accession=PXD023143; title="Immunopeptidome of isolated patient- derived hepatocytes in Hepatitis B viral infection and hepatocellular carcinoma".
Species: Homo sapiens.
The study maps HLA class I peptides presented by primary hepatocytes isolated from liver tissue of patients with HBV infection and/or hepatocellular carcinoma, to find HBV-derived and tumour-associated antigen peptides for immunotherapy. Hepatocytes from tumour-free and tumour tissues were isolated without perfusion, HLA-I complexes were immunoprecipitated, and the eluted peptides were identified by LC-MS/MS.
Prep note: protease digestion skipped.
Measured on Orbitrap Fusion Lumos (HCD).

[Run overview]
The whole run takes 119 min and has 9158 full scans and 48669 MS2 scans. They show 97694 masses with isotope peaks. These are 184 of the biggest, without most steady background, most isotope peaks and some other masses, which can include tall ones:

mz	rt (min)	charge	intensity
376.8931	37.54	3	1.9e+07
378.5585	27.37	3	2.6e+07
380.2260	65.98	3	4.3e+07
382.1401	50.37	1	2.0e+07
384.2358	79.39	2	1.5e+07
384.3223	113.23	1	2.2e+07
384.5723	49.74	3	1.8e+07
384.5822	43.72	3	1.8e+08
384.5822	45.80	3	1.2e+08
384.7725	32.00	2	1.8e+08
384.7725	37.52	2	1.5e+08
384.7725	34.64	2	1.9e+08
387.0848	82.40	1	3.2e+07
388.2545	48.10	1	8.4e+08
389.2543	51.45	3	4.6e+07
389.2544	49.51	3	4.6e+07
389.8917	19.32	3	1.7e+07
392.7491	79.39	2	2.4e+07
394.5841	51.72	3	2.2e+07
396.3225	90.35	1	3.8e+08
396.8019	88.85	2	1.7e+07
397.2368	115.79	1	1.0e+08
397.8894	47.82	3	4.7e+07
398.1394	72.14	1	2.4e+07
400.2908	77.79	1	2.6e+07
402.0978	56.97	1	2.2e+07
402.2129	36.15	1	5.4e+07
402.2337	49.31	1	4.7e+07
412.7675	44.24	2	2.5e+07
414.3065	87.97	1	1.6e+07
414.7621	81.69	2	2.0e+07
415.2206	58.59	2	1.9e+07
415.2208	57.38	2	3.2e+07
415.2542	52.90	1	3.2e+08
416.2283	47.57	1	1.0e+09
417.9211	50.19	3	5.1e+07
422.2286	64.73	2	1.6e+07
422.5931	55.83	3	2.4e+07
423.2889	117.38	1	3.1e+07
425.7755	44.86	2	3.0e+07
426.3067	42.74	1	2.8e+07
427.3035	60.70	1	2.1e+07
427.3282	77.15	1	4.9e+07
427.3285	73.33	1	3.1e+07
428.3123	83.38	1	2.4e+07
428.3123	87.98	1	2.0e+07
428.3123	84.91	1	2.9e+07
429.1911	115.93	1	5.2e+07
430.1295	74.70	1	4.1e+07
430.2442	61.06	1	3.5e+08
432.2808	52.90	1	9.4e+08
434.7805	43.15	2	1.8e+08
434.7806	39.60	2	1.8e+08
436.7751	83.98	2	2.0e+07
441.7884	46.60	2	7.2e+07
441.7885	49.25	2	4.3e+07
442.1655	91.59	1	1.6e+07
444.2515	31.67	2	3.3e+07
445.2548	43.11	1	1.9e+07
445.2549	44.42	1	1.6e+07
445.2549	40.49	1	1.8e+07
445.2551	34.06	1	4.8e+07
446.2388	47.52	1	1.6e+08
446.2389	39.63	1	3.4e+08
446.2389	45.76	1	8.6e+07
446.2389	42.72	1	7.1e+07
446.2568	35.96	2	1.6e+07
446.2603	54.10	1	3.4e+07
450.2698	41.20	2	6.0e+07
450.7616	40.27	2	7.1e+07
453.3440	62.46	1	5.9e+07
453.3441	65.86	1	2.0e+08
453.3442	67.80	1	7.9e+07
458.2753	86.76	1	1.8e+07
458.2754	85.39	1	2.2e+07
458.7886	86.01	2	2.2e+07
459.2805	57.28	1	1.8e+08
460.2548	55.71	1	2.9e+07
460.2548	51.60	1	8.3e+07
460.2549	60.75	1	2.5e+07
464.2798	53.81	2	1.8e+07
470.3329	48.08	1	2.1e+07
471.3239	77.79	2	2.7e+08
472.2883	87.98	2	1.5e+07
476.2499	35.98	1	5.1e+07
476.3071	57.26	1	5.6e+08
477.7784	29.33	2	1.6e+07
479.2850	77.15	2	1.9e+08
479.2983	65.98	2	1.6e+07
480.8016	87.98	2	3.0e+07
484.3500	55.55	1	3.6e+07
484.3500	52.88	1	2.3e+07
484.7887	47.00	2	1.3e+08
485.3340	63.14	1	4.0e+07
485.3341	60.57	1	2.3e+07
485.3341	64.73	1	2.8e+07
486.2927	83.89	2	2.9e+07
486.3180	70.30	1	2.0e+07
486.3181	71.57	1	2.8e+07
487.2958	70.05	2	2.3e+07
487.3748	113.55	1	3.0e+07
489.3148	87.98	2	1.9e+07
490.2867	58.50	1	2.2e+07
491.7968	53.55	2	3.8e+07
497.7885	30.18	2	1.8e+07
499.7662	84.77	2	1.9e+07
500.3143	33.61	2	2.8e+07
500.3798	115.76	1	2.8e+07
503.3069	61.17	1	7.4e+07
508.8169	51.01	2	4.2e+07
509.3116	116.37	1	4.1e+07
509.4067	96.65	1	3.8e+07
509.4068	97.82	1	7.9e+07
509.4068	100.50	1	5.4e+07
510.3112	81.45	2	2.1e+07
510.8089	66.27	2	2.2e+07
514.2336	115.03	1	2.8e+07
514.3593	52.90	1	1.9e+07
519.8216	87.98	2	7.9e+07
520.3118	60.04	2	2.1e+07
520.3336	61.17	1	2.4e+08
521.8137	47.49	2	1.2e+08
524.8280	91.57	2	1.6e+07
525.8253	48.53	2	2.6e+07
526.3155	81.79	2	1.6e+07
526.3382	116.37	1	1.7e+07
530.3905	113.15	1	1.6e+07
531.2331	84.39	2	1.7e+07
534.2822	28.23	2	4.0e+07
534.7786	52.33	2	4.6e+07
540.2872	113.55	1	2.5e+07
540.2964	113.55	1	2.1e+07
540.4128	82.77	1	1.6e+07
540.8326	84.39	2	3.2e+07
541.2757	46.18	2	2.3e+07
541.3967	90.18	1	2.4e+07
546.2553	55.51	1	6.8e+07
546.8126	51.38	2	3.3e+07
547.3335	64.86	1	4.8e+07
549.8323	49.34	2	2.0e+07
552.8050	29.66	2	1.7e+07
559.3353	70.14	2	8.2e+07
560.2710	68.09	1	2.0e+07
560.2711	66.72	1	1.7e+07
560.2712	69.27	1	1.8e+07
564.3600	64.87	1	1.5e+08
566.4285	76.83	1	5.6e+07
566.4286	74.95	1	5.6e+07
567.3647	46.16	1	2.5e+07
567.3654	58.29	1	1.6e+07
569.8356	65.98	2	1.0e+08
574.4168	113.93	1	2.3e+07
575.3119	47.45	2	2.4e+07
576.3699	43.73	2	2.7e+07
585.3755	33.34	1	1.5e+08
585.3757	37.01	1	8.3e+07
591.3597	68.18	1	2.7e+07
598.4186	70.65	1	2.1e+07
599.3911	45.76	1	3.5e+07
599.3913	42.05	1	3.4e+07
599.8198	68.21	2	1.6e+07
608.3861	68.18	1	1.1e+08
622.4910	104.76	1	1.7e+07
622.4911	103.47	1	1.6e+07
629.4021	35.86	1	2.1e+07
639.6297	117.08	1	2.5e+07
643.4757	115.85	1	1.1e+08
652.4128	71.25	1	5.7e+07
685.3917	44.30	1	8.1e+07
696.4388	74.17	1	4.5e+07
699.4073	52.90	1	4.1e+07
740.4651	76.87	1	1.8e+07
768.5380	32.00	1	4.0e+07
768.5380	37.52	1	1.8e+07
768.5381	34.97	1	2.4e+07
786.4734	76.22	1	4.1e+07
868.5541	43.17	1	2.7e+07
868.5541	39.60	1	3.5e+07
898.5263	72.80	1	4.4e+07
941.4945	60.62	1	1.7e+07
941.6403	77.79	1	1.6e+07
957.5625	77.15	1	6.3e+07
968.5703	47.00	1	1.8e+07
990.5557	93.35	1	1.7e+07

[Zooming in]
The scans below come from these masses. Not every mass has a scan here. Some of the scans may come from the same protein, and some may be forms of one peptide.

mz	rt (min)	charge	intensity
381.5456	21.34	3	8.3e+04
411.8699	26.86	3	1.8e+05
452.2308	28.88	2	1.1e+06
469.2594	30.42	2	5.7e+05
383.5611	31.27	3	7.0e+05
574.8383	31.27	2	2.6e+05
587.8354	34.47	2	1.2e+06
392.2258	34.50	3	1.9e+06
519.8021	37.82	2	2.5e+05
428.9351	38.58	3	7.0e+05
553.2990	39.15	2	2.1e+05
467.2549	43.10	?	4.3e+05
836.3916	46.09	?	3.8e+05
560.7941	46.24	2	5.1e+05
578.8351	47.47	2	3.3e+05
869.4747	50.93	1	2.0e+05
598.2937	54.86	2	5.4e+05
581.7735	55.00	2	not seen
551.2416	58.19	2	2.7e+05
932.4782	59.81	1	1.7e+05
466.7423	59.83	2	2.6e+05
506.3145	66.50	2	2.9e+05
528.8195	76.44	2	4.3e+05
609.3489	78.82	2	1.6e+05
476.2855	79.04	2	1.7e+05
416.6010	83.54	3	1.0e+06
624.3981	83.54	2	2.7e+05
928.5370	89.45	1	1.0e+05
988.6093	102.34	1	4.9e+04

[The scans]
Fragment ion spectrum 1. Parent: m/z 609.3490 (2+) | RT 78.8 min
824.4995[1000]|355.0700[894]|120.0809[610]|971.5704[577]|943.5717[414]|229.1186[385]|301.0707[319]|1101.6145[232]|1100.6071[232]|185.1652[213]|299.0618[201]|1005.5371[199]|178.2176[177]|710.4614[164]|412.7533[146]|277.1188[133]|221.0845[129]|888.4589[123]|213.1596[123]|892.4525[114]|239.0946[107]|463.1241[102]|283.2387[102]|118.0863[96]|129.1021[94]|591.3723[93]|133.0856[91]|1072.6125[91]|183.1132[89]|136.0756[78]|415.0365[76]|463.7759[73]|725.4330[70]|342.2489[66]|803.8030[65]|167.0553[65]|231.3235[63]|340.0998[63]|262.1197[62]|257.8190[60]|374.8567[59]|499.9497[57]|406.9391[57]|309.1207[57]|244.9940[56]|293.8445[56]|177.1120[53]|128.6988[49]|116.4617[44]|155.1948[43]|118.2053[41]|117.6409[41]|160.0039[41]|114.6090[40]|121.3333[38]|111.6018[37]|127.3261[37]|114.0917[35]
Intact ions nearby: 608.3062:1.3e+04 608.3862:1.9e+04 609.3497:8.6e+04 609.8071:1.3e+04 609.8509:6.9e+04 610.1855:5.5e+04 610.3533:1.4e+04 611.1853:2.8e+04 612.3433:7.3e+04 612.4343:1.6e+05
Peaks accounted for: 824.50 b7, 120.08 imm(F), 971.57 b8, 943.57 a8, 229.12 y2-H2O, 1101.61 b9 isotope, 1100.61 b9, 185.17 a2, 1005.54 y8, 710.46 b6, 412.75 b7++, 277.12 FE internal, 213.16 b2, 892.45 y7, 118.09 y1, 1072.61 a9, 262.12 NF internal
Hits:
1. VLIRDLNFEV: 99%
Source protein: ATP-binding cassette sub-family D member 3 (ABCD3, P28288)

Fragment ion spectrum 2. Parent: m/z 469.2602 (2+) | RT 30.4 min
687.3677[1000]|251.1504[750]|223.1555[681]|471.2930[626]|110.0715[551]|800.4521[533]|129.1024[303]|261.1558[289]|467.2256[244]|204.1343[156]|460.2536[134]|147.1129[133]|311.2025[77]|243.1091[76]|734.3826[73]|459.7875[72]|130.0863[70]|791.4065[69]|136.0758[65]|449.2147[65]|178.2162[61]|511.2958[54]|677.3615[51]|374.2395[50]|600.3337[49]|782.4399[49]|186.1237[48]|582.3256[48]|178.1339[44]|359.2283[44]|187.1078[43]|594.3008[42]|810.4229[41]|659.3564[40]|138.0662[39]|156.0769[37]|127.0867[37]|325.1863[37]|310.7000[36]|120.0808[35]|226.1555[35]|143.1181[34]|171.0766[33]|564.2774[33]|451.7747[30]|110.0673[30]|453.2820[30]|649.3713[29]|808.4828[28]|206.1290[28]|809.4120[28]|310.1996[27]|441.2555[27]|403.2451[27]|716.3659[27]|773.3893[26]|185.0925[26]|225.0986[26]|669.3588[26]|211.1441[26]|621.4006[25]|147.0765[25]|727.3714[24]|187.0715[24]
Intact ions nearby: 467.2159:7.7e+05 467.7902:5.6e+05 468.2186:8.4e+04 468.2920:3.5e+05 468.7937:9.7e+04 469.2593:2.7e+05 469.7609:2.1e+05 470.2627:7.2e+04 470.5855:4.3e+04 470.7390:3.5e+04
Peaks accounted for: 687.37 y7, 251.15 b2, 223.16 a2, 471.29 y5, 110.07 imm(H), 800.45 y8, 129.10 y1-H2O, 261.16 y3, 467.23 b4, 204.13 y2, 460.25 precursor-H2O++, 147.11 y1, 734.38 b7, 130.09 y1-NH3, 791.41 b8, 449.21 b4-H2O, 677.36 b6, 374.24 y4, 600.33 y6, 782.44 y8-H2O, 186.12 y2-H2O, 582.33 y6-H2O, 187.11 y2-NH3, 659.36 b6-H2O, 325.19 PLGG internal, 564.28 b5, 649.37 a6, 716.37 b7-H2O, 773.39 b8-H2O, 669.36 y7-H2O, 211.14 PL internal
Hits:
1. HLSEPLGGK: 99%
Source protein: Deaminated glutathione amidase (NIT1, Q86X76)

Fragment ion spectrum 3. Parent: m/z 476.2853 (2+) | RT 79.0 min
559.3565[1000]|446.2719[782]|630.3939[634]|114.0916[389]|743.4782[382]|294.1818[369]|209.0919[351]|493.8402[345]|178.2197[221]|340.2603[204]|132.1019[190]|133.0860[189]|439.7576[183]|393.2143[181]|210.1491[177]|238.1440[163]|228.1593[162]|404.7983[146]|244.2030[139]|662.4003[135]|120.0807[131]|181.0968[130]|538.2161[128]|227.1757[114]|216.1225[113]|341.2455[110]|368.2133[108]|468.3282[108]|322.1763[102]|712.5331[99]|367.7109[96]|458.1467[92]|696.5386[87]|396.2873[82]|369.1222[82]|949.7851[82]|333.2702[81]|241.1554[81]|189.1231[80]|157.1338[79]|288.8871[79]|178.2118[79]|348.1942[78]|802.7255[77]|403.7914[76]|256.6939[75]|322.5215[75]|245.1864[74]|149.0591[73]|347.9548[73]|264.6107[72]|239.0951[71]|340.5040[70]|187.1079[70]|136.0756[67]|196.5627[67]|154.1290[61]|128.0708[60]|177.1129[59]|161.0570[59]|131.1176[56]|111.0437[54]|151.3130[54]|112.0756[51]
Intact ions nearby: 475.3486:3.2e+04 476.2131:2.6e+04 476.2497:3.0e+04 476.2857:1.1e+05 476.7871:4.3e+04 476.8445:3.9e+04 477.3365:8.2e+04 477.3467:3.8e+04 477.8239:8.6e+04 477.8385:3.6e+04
Peaks accounted for: 559.36 y5, 446.27 y4, 630.39 y6, 114.09 y1-H2O, 743.48 y7, 294.18 a3, 209.09 b2, 132.10 y1, 393.21 b4, 662.40 b6, 181.10 a2, 322.18 b3, 189.12 y2
Hits:
1. [Gln->pyro-Glu]-QPLALRTGL: 99%
Source protein: Lysoplasmalogenase TMEM86A (TMEM86A, Q8N2M4)

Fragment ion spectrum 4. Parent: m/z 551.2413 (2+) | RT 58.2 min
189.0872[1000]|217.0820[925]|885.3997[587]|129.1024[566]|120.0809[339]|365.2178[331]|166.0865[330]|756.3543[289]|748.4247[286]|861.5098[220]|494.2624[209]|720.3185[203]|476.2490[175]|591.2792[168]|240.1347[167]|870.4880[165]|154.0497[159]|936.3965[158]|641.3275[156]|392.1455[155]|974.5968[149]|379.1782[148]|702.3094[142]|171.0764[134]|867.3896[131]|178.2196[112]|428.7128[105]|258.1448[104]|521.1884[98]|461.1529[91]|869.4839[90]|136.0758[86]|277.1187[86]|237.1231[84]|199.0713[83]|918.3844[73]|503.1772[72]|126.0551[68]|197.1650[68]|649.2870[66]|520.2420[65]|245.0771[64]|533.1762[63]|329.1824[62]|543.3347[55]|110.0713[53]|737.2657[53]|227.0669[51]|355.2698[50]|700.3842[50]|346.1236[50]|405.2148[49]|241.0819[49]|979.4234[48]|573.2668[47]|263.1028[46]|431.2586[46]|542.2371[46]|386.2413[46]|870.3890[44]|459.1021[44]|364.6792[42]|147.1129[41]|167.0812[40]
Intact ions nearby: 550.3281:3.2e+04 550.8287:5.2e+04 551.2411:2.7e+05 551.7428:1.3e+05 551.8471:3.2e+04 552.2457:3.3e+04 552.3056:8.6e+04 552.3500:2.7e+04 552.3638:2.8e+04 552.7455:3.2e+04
Peaks accounted for: 189.09 a2, 217.08 b2, 885.40 y7, 120.08 imm(F), 365.22 y3, 166.09 y1, 756.35 y6, 494.26 y4, 476.25 y4-H2O, 240.13 EK-H2O internal, 936.40 b8, 641.33 y5, 392.15 EDF internal, 867.39 y7-H2O, 258.14 EK internal, 521.19 EEDF internal, 461.15 b4, 277.12 FE internal, 237.12 y2, 199.07 b2-H2O, 918.38 b8-H2O, 520.24 DFEK internal, 245.08 ED internal, 329.18 EKA internal, 737.27 b6, 227.07 ED-H2O internal, 346.12 b3, 405.21 FEK internal, 263.10 DF internal, 542.24 precursor-H2O++
Hits:
1. SEEDFEKAF: 99%
Source protein: Phosphoenolpyruvate carboxykinase, cytosolic [GTP] (PCK1, P35558)

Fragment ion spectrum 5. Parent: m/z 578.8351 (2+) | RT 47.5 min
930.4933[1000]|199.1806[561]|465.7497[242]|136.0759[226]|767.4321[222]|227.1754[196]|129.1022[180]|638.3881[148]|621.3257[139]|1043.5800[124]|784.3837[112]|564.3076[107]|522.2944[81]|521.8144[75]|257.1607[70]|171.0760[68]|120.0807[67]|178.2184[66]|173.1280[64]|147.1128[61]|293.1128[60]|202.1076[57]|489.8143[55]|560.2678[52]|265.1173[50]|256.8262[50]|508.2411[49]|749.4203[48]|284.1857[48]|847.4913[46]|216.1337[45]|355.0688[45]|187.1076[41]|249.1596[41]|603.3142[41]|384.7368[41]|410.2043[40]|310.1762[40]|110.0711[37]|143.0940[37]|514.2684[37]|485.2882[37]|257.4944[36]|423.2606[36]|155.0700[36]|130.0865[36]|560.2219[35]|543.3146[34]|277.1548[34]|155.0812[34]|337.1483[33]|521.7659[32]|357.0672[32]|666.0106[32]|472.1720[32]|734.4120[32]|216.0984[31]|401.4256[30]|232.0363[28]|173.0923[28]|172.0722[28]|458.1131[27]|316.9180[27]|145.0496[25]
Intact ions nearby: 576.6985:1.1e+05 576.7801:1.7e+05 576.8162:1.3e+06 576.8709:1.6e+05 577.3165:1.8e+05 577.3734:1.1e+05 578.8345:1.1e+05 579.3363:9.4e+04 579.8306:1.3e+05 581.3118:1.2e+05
Peaks accounted for: 930.49 y7, 199.18 a2, 465.75 y7++, 136.08 imm(Y), 767.43 y6, 227.18 b2, 129.10 y1-H2O, 638.39 y5, 1043.58 y8, 522.29 y8++, 147.11 y1, 293.11 YE internal, 265.12 YE-CO internal, 508.24 YESK internal, 749.42 y6-H2O, 847.49 b7, 216.13 SK internal, 249.16 LY-CO internal, 310.18 y2, 423.26 y3, 130.09 y1-NH3, 277.15 LY internal, 734.41 b6
Hits:
1. LLYESKLYK: 99%
Source protein: Casein kinase I isoform alpha (CSNK1A1, P48729)

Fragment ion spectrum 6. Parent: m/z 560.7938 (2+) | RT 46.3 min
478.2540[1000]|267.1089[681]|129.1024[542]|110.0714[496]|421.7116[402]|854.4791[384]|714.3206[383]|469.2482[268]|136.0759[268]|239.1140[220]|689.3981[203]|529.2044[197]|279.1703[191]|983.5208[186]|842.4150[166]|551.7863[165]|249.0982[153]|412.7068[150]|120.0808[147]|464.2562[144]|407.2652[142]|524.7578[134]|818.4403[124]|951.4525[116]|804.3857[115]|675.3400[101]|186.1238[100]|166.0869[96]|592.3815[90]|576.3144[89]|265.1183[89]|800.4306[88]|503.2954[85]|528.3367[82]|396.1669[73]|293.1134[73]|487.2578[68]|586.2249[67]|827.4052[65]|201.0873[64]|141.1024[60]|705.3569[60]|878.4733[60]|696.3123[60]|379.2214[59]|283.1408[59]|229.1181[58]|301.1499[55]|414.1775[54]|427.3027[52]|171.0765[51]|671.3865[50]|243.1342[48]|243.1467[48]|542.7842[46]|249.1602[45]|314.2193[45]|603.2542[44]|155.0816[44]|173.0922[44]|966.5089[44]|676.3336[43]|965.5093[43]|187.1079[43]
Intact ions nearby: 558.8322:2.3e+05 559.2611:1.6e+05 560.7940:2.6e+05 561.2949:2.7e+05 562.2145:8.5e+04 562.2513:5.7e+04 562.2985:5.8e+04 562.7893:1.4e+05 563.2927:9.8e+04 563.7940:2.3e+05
Peaks accounted for: 478.25 b8++, 267.11 b2, 110.07 imm(H), 421.71 b7++, 854.48 y7, 714.32 b6, 469.25 b8-H2O++, 239.11 a2, 689.40 y6-H2O, 529.20 b4, 279.17 y2, 983.52 y8, 842.42 b7, 551.79 precursor-H2O++, 249.10 b2-H2O, 412.71 b7-H2O++, 120.08 imm(F), 407.27 y3, 186.12 GK internal, 166.09 y1, 592.38 y5, 396.17 b3-H2O, 586.22 b5, 696.31 b6-H2O, 301.15 DGK internal, 414.18 b3, 427.30 GKKL internal, 314.22 GKK internal, 966.51 y8-H2O isotope, 965.51 y8-H2O
Hits:
1. HEFDGKKLF: 99%
Source protein: Long-chain fatty acid transport protein 2 (SLC27A2, O14975)

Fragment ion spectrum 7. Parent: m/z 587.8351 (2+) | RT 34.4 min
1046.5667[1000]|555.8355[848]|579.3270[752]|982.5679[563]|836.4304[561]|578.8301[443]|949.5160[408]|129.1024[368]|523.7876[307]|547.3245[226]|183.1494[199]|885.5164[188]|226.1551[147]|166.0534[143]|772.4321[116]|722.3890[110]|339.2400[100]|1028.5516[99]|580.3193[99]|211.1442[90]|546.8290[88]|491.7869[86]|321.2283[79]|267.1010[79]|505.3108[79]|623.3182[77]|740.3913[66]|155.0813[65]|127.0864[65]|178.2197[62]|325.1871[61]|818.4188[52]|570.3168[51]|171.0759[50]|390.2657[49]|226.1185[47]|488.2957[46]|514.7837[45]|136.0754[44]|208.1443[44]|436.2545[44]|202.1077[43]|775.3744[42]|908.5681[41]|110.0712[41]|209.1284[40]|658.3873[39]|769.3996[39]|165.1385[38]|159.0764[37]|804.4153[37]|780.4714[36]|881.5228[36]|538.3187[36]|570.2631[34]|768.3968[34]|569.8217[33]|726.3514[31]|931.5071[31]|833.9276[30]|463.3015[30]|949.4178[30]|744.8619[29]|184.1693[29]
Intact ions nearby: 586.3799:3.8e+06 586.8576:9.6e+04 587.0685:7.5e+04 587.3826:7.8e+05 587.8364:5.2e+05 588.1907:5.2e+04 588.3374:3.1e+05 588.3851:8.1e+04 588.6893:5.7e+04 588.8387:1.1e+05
Peaks accounted for: 1046.57 y9, 555.84 precursor-CH4SO++, 579.33 precursor-NH3++, 982.57 y9-CH4SO, 836.43 y7, 578.83 precursor-H2O++, 949.52 y8, 523.79 y9++, 183.15 PI-CO internal, 885.52 y8-CH4SO, 226.16 b2, 166.05 y1, 772.43 y7-CH4SO, 722.39 y6, 339.24 b3, 1028.55 y9-H2O, 211.14 PI internal, 491.79 y9-CH4SO++, 321.23 b3-H2O, 267.10 y2, 505.31 b9++, 623.32 y5, 325.19 PIN internal, 818.42 y7-H2O, 514.78 y9-H2O++, 208.14 b2-H2O, 436.25 b4-NH3, 908.57 b8, 209.13 b2-NH3, 658.39 y6-CH4SO, 931.51 y8-H2O
Hits:
1. KPINVRVTTM[Oxidation]: 99%
Source protein: Ezrin (EZR, P15311) (or a close relative)

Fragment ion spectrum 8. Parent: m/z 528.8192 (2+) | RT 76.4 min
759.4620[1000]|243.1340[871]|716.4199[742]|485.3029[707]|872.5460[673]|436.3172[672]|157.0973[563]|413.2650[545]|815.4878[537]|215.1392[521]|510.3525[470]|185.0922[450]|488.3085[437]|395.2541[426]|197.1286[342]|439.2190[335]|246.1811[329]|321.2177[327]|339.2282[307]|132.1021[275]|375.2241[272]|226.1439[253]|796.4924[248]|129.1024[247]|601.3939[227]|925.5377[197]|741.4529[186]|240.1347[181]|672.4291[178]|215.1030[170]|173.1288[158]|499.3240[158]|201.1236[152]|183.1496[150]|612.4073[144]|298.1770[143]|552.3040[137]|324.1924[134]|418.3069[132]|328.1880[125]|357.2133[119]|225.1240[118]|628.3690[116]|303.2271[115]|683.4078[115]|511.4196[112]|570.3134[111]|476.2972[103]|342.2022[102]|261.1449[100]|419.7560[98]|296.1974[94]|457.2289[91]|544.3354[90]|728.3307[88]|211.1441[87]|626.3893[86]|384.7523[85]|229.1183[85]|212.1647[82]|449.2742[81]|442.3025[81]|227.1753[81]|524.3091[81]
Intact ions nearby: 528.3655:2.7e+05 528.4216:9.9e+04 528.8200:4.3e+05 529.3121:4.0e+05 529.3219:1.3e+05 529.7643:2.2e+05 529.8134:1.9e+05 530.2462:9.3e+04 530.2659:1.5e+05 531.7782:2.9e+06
Peaks accounted for: 759.46 y7, 243.13 y2-H2O, 485.30 y9++, 872.55 y8, 157.10 a2, 185.09 b2, 132.10 y1, 796.49 b8, 925.54 b9, 741.45 y7-H2O, 672.43 y6, 298.18 b3, 683.41 b7, 476.30 y9-H2O++, 261.14 y2, 544.34 y5, 626.39 b6, 442.30 LSKI internal
Hits:
1. SPLSKIGIEL: 99%
Source protein: Phosphoenolpyruvate carboxykinase, cytosolic [GTP] (PCK1, P35558)

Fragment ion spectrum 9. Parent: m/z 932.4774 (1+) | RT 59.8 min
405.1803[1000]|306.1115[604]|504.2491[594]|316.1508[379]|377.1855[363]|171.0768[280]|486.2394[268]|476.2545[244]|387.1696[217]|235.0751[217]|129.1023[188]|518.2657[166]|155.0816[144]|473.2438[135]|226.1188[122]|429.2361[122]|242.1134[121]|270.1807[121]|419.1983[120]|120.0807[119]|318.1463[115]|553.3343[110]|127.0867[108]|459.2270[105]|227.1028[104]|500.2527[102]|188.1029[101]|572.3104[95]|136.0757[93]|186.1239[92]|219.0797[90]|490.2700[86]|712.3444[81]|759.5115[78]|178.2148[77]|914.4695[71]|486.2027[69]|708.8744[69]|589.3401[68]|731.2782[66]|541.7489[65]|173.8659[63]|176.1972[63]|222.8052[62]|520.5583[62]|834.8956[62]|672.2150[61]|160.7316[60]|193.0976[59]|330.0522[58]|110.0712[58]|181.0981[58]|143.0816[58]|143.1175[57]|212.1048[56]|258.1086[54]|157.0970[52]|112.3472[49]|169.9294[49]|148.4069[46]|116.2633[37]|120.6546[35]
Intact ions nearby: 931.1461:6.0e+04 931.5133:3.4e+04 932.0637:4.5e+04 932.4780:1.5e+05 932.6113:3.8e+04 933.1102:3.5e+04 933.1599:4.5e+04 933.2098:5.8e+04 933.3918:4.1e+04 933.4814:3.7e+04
Peaks accounted for: 405.18 b4, 306.11 b3, 504.25 b5, 316.15 y3, 377.19 a4, 171.08 b2-CH4SO, 486.24 b5-H2O, 476.25 a5, 387.17 b4-H2O, 235.08 b2, 429.24 y4, 242.11 b3-CH4SO, 270.18 AVV internal, 318.15 M[Oxidation]AV internal, 553.33 b6-CH4SO, 227.10 PE internal, 219.08 M[Oxidation]A internal, 914.47 precursor-H2O
Hits:
1. SM[Oxidation]AVVIPEA: 99%
Source protein: SEC14-like protein 1 (SEC14L1, Q92503)

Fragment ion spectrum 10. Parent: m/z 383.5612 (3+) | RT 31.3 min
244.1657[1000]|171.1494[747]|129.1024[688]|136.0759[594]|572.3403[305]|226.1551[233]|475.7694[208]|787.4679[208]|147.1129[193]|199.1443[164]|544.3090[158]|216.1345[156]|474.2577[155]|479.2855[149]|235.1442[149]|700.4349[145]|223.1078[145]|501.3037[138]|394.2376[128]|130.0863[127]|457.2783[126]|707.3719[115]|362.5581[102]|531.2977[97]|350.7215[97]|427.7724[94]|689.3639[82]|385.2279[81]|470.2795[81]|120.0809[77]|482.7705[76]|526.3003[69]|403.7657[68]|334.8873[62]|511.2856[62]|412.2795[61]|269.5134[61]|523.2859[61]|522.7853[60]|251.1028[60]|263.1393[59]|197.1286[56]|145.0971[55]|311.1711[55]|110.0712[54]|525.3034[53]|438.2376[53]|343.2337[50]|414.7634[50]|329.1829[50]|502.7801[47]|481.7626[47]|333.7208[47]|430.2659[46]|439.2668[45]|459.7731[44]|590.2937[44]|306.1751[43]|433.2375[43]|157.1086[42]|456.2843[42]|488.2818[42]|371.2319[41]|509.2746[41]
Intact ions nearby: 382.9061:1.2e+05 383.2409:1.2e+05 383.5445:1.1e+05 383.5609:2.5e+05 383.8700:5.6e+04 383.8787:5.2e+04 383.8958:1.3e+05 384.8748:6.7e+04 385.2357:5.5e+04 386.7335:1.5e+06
Peaks accounted for: 244.17 y2, 171.15 a2, 129.10 y1-H2O, 136.08 imm(Y), 572.34 y6, 226.16 y2-H2O, 475.77 y9++, 787.47 y8, 147.11 y1, 199.14 b2, 216.13 SK internal, 235.14 VY-CO internal, 700.43 y7, 223.11 YS-CO internal, 501.30 y5, 394.24 y8++, 130.09 y1-NH3, 350.72 y7++, 385.23 y8-H2O++, 251.10 YS internal, 263.14 VY internal, 197.13 VP internal, 525.30 y10++, 343.23 y3, 329.18 AASV internal, 430.27 y4
Hits:
1. VVYSKAASVPK: 99%
Source protein: Eukaryotic translation initiation factor 5 (EIF5, P55010)

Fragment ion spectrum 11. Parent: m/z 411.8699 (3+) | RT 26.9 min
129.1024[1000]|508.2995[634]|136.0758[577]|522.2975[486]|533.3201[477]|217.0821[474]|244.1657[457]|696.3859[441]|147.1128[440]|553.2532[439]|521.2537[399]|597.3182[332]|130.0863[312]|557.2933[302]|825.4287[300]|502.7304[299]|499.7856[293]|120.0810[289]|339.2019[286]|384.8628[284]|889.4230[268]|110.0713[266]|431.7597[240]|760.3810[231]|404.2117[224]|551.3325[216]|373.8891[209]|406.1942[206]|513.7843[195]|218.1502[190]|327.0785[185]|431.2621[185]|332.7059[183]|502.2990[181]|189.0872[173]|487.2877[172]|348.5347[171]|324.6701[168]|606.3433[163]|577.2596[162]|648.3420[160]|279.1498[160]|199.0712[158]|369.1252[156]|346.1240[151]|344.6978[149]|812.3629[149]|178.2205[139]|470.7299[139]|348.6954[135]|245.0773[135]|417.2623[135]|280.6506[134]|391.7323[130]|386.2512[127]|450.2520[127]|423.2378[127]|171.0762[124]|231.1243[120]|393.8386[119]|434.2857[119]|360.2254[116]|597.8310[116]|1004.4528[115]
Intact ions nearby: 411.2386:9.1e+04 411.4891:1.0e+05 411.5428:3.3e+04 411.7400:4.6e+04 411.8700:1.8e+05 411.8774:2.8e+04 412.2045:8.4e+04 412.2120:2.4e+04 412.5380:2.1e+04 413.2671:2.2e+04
Peaks accounted for: 129.10 y1-H2O, 136.08 imm(Y), 533.32 y4-CH4SO, 696.39 y5-CH4SO, 147.11 y1, 553.25 y8++, 521.25 y8-CH4SO++, 597.32 y4, 130.09 y1-NH3, 825.43 y6-CH4SO, 502.73 y7++, 120.08 imm(F), 889.42 y6, 760.38 y5, 406.19 precursor-NH3+++, 346.12 TDE internal, 470.73 b7++, 386.25 y3-CH4SO, 450.25 y3, 1004.45 y7
Hits:
1. KTDEYFRM[Oxidation]K: 99%
Source protein: TBC1 domain family member 15 (TBC1D15, Q8TC07) (or a close relative)

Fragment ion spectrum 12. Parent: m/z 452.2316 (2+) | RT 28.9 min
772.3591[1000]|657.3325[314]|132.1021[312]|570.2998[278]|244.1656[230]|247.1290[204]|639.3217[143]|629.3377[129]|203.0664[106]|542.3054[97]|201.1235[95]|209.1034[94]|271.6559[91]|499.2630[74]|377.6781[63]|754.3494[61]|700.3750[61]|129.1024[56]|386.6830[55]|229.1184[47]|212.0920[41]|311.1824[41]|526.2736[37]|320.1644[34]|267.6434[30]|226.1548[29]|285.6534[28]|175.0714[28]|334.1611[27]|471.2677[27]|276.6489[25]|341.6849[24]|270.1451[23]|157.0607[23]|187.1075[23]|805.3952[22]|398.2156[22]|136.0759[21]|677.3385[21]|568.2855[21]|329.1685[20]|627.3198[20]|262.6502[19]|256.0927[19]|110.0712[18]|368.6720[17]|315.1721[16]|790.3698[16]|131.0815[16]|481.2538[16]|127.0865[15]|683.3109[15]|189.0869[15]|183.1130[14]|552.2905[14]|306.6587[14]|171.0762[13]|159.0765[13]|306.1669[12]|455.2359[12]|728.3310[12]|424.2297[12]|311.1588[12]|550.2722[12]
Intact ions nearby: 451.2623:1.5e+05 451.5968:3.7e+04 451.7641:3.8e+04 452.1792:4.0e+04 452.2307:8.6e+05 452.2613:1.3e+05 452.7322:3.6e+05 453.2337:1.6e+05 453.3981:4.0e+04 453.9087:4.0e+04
Peaks accounted for: 772.36 b8, 657.33 b7, 132.10 y1, 570.30 b6, 247.13 y2, 639.32 b7-H2O, 629.34 a7, 203.07 SD internal, 542.31 a6, 499.26 b5, 377.68 b8-H2O++, 754.35 b8-H2O, 386.68 b8++, 229.12 y2-H2O, 311.18 b3, 320.16 b7-H2O++, 285.65 b6++, 175.07 SD-CO internal, 334.16 y3, 471.27 a5, 276.65 b6-H2O++, 398.22 b4, 329.17 b7++, 131.08 AS-CO internal, 481.25 b5-H2O, 127.09 a2, 189.09 ST internal, 552.29 b6-H2O, 171.08 ST-H2O internal, 159.08 AS internal
Hits:
1. GPRSTASDL: 99%
Source protein: Pleckstrin homology domain-containing family M member 2 (PLEKHM2, Q8IWE5)

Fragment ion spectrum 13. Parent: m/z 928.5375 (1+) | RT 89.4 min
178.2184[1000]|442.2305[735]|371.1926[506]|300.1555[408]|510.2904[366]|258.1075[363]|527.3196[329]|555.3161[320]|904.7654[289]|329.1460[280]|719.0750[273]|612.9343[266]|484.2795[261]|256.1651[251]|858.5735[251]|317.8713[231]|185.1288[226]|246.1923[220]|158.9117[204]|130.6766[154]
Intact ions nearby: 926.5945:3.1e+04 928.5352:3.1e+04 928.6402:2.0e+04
Peaks accounted for: 442.23 b5, 371.19 b4, 300.16 LAD internal, 258.11 ADA internal, 527.32 a6, 555.32 b6, 256.17 b3, 185.13 b2
Hits:
1. ALADAIIEL: 98%
Source protein: KICSTOR complex protein SZT2 (SZT2, Q5T011)

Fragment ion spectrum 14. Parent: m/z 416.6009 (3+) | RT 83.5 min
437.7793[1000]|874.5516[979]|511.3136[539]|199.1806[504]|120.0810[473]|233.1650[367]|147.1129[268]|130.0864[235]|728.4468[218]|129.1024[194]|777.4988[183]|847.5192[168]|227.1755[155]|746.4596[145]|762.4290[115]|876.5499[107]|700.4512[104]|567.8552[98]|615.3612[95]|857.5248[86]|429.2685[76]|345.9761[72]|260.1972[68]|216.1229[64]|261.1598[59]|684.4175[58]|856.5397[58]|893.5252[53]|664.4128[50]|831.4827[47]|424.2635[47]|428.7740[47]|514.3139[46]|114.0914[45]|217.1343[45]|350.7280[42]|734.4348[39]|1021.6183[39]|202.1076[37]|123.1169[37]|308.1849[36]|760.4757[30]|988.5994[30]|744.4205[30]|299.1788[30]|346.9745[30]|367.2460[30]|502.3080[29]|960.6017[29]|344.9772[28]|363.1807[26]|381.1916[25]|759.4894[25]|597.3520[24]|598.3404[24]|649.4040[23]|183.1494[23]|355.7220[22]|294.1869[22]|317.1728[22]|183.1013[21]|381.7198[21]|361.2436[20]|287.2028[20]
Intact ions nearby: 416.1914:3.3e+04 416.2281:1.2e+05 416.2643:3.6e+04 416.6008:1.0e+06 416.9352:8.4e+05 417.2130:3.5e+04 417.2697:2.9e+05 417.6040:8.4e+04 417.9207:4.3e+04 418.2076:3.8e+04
Peaks accounted for: 437.78 y7++, 874.55 y7, 511.31 y8++, 199.18 a2, 120.08 imm(F), 233.17 LF-CO internal, 147.11 y1, 130.09 y1-NH3, 728.45 PLRFTL internal, 129.10 y1-H2O, 777.50 y6, 227.18 b2, 567.86 y9++, 615.36 PLRFT internal, 857.52 y7-NH3, 429.27 y7-NH3++, 260.20 y2, 261.16 LF internal, 856.54 y7-H2O, 664.41 y5, 428.77 y7-H2O++, 514.31 FPLR internal, 1021.62 y8, 760.48 y6-NH3, 988.60 b8, 367.25 PLR internal, 502.31 y8-H2O++, 960.60 a8, 759.49 y6-H2O, 361.24 y3
Hits:
1. ILFPLRFTLK: 99%
Source protein: TELO2-interacting protein 1 homolog (TTI1, O43156)

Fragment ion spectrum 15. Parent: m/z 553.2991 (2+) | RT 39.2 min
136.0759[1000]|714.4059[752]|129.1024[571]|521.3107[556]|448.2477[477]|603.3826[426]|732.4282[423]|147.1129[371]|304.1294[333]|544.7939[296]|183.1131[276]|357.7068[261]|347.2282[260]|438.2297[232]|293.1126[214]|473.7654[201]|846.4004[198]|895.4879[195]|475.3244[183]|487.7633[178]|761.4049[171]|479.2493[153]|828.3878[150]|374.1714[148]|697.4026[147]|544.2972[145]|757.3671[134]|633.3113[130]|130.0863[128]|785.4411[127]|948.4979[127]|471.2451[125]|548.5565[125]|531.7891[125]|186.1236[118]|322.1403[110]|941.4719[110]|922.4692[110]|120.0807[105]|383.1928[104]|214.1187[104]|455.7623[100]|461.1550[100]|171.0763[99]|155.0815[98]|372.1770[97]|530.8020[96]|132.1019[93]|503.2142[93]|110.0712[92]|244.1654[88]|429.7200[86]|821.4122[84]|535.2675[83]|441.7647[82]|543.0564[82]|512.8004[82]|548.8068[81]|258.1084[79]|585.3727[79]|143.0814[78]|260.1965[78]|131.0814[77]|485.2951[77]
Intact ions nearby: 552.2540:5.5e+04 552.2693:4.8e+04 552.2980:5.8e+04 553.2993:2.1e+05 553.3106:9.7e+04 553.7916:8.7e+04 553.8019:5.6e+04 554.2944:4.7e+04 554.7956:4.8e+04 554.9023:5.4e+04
Peaks accounted for: 136.08 imm(Y), 129.10 y1-H2O, 448.25 y7++, 603.38 y5, 732.43 y6, 147.11 y1, 183.11 a2, 357.71 y6-H2O++, 347.23 y3, 293.11 YE internal, 846.40 b7, 895.49 y7, 475.32 y4, 828.39 b7-H2O, 374.17 b3, 544.30 precursor-H2O++, 130.09 y1-NH3, 471.25 b8-H2O++, 941.47 b8-H2O, 503.21 b4, 258.11 EQ internal, 585.37 y5-H2O, 260.20 y2
Hits:
1. [Gln->pyro-Glu]-QVYEQKSLK: 99%
Source protein: Transcription initiation factor IIB (GTF2B, Q00403)

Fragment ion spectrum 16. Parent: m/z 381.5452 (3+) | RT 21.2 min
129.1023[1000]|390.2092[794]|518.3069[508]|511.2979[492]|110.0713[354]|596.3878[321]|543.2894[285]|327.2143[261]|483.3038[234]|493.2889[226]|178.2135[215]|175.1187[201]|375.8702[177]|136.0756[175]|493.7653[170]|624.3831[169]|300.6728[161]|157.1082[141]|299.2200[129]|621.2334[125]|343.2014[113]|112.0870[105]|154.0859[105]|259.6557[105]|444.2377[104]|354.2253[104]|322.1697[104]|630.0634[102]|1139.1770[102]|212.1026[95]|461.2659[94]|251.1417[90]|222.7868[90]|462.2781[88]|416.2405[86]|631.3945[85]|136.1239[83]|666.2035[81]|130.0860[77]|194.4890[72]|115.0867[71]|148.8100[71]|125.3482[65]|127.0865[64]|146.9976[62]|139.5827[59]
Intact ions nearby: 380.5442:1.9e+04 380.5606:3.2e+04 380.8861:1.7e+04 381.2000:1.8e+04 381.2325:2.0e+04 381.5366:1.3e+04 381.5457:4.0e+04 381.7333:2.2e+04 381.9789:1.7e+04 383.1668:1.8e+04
Peaks accounted for: none made
Hits: none found

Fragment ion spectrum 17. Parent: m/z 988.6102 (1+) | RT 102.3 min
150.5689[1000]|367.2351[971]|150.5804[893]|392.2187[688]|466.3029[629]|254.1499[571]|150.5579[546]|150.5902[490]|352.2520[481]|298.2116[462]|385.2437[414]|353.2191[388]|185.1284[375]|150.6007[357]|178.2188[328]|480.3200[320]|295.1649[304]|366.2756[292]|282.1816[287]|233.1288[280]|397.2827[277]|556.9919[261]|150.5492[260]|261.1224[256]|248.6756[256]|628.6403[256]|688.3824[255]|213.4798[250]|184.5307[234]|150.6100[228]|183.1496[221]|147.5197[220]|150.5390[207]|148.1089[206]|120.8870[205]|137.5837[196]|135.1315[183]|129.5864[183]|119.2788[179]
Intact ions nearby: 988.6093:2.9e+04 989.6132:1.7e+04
Peaks accounted for: 392.22 y3, 466.30 b5-H2O, 298.21 b3, 185.13 b2, 295.16 y2, 397.28 b4
Hits:
1. ALIVSLPYL: 90%
Source protein: Sodium-dependent phosphate transport protein 4 (SLC17A3, O00476)

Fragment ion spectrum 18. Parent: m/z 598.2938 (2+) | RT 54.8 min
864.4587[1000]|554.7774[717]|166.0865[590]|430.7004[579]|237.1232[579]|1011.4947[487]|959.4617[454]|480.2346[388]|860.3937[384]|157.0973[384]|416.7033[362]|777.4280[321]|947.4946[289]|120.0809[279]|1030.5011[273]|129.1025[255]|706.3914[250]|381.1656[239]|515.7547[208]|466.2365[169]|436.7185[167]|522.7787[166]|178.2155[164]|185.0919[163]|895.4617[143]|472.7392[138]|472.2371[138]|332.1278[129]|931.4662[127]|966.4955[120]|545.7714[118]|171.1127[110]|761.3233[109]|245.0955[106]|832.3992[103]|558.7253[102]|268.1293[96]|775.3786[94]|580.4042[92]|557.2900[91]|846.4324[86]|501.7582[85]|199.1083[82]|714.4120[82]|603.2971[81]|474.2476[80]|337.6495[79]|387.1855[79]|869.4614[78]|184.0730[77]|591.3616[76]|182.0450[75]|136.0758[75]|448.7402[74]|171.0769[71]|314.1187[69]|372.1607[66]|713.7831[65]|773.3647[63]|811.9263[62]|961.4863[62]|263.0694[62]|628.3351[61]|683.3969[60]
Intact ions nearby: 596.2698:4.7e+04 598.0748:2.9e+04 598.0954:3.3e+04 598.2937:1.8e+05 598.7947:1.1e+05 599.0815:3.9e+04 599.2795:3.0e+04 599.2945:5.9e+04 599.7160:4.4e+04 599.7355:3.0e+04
Peaks accounted for: 864.46 y8, 554.78 y10++, 166.09 y1, 430.70 b8++, 237.12 y2, 1011.49 y9, 959.46 b9, 480.23 b9++, 860.39 b8, 157.10 a2, 777.43 y7, 947.49 y9-CH4SO, 120.08 imm(F), 1030.50 b10, 706.39 y6, 381.17 b7++, 515.75 b10++, 522.78 y10-CH4SO++, 185.09 b2, 895.46 b9-CH4SO, 332.13 b3, 931.47 a9, 966.50 b10-CH4SO, 545.77 y10-H2O++, 171.11 VA internal, 761.32 b7, 245.10 PM[Oxidation] internal, 832.40 a8, 268.13 b3-CH4SO, 591.36 y5, 314.12 b3-H2O, 372.16 b7-H2O++
Hits:
1. SPM[Oxidation]SADRVVAF: 99%
Source protein: COUP transcription factor 2 (NR2F2, P24468) (or a close relative)

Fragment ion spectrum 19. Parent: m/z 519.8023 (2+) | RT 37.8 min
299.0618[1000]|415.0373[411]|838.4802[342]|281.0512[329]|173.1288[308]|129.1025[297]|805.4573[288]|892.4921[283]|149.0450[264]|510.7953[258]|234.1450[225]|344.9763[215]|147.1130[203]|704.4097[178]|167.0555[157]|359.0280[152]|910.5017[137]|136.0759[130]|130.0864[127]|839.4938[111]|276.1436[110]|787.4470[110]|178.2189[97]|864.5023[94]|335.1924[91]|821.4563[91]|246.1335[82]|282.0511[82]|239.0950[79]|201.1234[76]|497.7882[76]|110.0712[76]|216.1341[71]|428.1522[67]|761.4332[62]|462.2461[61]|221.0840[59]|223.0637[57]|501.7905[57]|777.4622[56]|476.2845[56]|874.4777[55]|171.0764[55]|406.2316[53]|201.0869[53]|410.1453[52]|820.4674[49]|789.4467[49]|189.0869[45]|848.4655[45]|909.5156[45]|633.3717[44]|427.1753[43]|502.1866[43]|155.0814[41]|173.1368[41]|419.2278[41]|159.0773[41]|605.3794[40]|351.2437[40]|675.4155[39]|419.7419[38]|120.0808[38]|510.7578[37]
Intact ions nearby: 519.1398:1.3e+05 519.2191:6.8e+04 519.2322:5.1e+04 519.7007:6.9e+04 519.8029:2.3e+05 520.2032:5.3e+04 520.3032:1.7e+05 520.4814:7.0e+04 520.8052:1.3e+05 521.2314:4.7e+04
Peaks accounted for: 838.48 y7, 173.13 a2, 129.10 y1-H2O, 805.46 b7, 892.49 b8, 510.80 precursor-H2O++, 234.15 y2, 147.11 y1, 704.41 b6, 136.08 imm(Y), 130.09 y1-NH3, 787.45 b7-H2O, 335.19 y3, 821.46 y7-NH3, 201.12 b2, 216.13 y2-H2O, 777.46 a7, 476.28 y8++, 874.48 b8-H2O, 406.23 y4, 820.47 y7-H2O, 633.37 b5, 605.38 a5, 675.42 y6, 419.74 y7++
Hits:
1. SLYRIATSK: 99%
Source protein: Molybdate-anion transporter (MFSD5, Q6N075)

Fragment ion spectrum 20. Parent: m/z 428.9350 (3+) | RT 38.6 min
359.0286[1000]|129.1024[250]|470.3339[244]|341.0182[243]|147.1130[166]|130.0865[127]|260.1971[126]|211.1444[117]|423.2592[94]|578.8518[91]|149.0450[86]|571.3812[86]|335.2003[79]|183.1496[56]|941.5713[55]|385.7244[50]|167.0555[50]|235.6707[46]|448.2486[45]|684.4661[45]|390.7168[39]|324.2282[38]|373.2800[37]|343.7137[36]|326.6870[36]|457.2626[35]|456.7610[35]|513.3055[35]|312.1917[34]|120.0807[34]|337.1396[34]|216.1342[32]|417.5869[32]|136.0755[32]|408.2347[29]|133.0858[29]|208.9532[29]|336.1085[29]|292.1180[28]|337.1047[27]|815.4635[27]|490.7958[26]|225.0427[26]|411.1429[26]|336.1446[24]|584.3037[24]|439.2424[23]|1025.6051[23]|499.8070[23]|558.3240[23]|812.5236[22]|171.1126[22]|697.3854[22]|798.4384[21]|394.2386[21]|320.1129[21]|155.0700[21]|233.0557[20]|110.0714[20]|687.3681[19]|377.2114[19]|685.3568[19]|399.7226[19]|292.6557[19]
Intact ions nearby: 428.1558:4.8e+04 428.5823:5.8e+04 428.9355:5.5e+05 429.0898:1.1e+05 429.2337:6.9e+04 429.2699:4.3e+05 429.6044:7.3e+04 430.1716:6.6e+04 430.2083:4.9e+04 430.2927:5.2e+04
Peaks accounted for: 129.10 y1-H2O, 470.33 y4, 147.11 y1, 130.09 y1-NH3, 260.20 y2, 423.26 precursor-NH3+++, 578.85 y10++, 571.38 y5, 941.57 y8, 235.67 y4++, 448.25 b8-NH3++, 684.47 y6, 324.23 PLI internal, 373.28 y3, 457.26 b8++ isotope, 456.76 b8++, 513.31 b9++, 312.19 LTP internal, 216.13 b2, 408.23 b7++, 815.46 b7, 584.30 b5-NH3, 1025.61 b9, 812.52 y7, 697.39 b6-NH3, 798.44 b7-NH3, 399.72 b7-NH3++, 292.66 b5-NH3++
Hits:
1. KSKEQLTPLIK: 99%
Source protein: Apolipoprotein A-II (APOA2, P02652)

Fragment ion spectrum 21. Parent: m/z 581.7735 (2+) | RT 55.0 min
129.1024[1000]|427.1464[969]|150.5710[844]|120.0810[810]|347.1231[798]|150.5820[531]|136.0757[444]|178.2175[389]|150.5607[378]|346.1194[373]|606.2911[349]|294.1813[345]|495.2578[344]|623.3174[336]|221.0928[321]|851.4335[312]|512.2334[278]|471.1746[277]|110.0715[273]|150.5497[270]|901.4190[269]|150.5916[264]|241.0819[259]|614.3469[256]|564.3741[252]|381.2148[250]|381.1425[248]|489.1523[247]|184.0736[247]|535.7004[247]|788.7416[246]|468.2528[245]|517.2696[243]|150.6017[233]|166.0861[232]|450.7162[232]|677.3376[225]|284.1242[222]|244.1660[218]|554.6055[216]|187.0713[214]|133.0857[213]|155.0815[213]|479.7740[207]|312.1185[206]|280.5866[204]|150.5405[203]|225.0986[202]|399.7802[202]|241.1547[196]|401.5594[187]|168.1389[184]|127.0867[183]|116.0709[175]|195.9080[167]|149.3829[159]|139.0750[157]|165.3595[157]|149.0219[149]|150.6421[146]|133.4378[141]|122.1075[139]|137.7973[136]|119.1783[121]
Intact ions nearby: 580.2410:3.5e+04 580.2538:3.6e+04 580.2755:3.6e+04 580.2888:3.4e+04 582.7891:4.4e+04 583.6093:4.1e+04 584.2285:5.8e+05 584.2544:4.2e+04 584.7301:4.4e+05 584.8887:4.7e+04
Peaks accounted for: 427.15 b4, 120.08 imm(F), 606.29 y5-NH3, 294.18 y2, 495.26 y4, 623.32 y5, 851.43 y7, 241.08 b2, 381.21 y3, 166.09 y1, 284.12 a3, 312.12 b3
Hits:
1. [Gln->pyro-Glu]-QEADIQNSKF: 99%
Source protein: Golgin subfamily B member 1 (GOLGB1, Q14789)

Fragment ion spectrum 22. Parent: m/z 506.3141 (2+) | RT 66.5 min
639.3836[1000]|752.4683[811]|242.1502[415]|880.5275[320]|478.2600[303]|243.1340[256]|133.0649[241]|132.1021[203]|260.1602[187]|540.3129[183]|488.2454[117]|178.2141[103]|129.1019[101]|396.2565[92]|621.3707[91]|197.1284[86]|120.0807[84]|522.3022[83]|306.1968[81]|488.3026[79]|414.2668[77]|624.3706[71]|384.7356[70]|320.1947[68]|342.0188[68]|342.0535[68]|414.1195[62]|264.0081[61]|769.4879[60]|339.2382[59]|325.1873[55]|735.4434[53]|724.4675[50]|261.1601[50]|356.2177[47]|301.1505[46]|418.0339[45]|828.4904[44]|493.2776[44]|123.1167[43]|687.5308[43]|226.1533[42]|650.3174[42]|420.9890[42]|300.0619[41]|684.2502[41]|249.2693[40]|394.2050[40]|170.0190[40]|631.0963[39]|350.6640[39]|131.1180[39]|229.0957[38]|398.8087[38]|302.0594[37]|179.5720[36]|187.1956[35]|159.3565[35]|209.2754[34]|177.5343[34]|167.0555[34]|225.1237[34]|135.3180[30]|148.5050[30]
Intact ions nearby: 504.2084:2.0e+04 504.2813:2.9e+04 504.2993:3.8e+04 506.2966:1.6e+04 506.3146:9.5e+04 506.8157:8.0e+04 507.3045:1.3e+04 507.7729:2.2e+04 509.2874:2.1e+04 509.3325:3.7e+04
Peaks accounted for: 639.38 b6, 752.47 b7, 242.15 y2-H2O, 880.53 b8, 243.13 y2-NH3, 132.10 y1, 260.16 y2, 540.31 b5, 621.37 b6-H2O, 522.30 b5-H2O, 624.37 PINSVL internal, 320.19 b6++, 339.24 b3, 325.19 PIN internal, 735.44 b7-NH3, 724.47 a7, 356.22 y3-NH3, 301.15 NSV internal, 226.15 b2
Hits:
1. KPINSVLQL: 99%
Source protein: Peroxiredoxin-like 2C (PRXL2C, Q7RTV5)

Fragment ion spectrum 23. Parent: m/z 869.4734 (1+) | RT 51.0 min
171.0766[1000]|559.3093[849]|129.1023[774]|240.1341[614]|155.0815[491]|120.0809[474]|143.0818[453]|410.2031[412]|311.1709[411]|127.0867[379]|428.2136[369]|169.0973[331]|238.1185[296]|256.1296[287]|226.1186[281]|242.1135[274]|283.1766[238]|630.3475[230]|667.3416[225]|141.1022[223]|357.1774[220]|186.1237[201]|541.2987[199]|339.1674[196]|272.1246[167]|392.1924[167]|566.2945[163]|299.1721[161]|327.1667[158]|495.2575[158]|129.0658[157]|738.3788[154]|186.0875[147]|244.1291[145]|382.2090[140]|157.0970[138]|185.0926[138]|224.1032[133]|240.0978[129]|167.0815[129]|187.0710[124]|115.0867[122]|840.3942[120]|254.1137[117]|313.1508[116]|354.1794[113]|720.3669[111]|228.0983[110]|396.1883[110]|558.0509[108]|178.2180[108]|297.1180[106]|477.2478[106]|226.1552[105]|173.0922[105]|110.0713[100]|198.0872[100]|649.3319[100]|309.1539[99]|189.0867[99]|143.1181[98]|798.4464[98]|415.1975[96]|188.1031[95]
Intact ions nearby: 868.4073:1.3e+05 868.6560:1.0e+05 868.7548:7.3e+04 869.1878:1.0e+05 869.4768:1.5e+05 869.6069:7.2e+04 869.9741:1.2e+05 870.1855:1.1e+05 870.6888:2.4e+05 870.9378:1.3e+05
Peaks accounted for: 559.31 y6, 240.13 b3, 311.17 b4, 428.21 PSATA internal, 169.10 b2, 238.12 APS-H2O internal, 256.13 APS internal, 226.12 ATA-H2O internal, 283.18 a4, 630.35 y7, 667.34 b8, 141.10 a2, 357.18 PSAT internal, 541.30 y6-H2O, 566.29 b7, 327.17 AAPS internal, 495.26 b6, 738.38 b9, 244.13 ATA internal, 720.37 b9-H2O, 477.25 b6-H2O, 649.33 b8-H2O
Hits:
1. APAAPSATAL: 99%
Source protein: SH2 domain-containing protein 3C (SH2D3C, Q8N5H7)

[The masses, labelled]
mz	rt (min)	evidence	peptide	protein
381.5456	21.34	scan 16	unlabelled	-
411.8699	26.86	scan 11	KTDEYFRM[Oxidation]K	TBC1D15 (or a close relative)
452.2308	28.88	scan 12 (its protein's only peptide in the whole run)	GPRSTASDL	PLEKHM2 (rests on one peptide)
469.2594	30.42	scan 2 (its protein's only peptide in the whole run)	HLSEPLGGK	NIT1 (rests on one peptide)
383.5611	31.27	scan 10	VVYSKAASVPK	EIF5
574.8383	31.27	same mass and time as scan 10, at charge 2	VVYSKAASVPK	EIF5
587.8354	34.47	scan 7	KPINVRVTTM[Oxidation]	EZR (or a close relative)
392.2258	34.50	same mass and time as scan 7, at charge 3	KPINVRVTTM[Oxidation]	EZR (or a close relative)
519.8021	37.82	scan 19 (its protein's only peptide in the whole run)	SLYRIATSK	MFSD5 (rests on one peptide)
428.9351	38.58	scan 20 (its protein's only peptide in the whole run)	KSKEQLTPLIK	APOA2 (rests on one peptide)
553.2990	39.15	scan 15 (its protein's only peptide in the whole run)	[Gln->pyro-Glu]-QVYEQKSLK	GTF2B (rests on one peptide)
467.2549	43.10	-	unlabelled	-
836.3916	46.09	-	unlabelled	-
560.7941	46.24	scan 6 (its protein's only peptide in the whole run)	HEFDGKKLF	SLC27A2 (rests on one peptide)
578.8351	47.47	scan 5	LLYESKLYK	CSNK1A1
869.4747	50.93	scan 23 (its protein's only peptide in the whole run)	APAAPSATAL	SH2D3C (rests on one peptide)
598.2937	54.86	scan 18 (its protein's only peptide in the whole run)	SPM[Oxidation]SADRVVAF	NR2F2 (or a close relative) (rests on one peptide)
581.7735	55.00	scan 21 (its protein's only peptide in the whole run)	[Gln->pyro-Glu]-QEADIQNSKF	GOLGB1 (rests on one peptide)
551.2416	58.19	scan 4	SEEDFEKAF	PCK1
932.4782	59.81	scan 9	SM[Oxidation]AVVIPEA	SEC14L1
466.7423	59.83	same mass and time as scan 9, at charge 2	SM[Oxidation]AVVIPEA	SEC14L1
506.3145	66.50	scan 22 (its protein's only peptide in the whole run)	KPINSVLQL	PRXL2C (rests on one peptide)
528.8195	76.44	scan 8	SPLSKIGIEL	PCK1
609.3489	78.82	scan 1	VLIRDLNFEV	ABCD3
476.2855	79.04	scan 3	[Gln->pyro-Glu]-QPLALRTGL	TMEM86A
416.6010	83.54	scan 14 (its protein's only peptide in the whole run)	ILFPLRFTLK	TTI1 (rests on one peptide)
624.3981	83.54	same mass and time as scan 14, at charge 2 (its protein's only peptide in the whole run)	ILFPLRFTLK	TTI1 (rests on one peptide)
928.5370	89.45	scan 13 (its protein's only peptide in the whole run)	ALADAIIEL	SZT2 (rests on one peptide)
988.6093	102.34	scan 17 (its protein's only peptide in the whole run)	ALIVSLPYL	SLC17A3 (rests on one peptide)

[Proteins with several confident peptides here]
- Scans 4 and 8: 2 peptides of Phosphoenolpyruvate carboxykinase, cytosolic [GTP] (PCK1, P35558). These scans cover residues 118-126 and 151-160 of its 622 residues.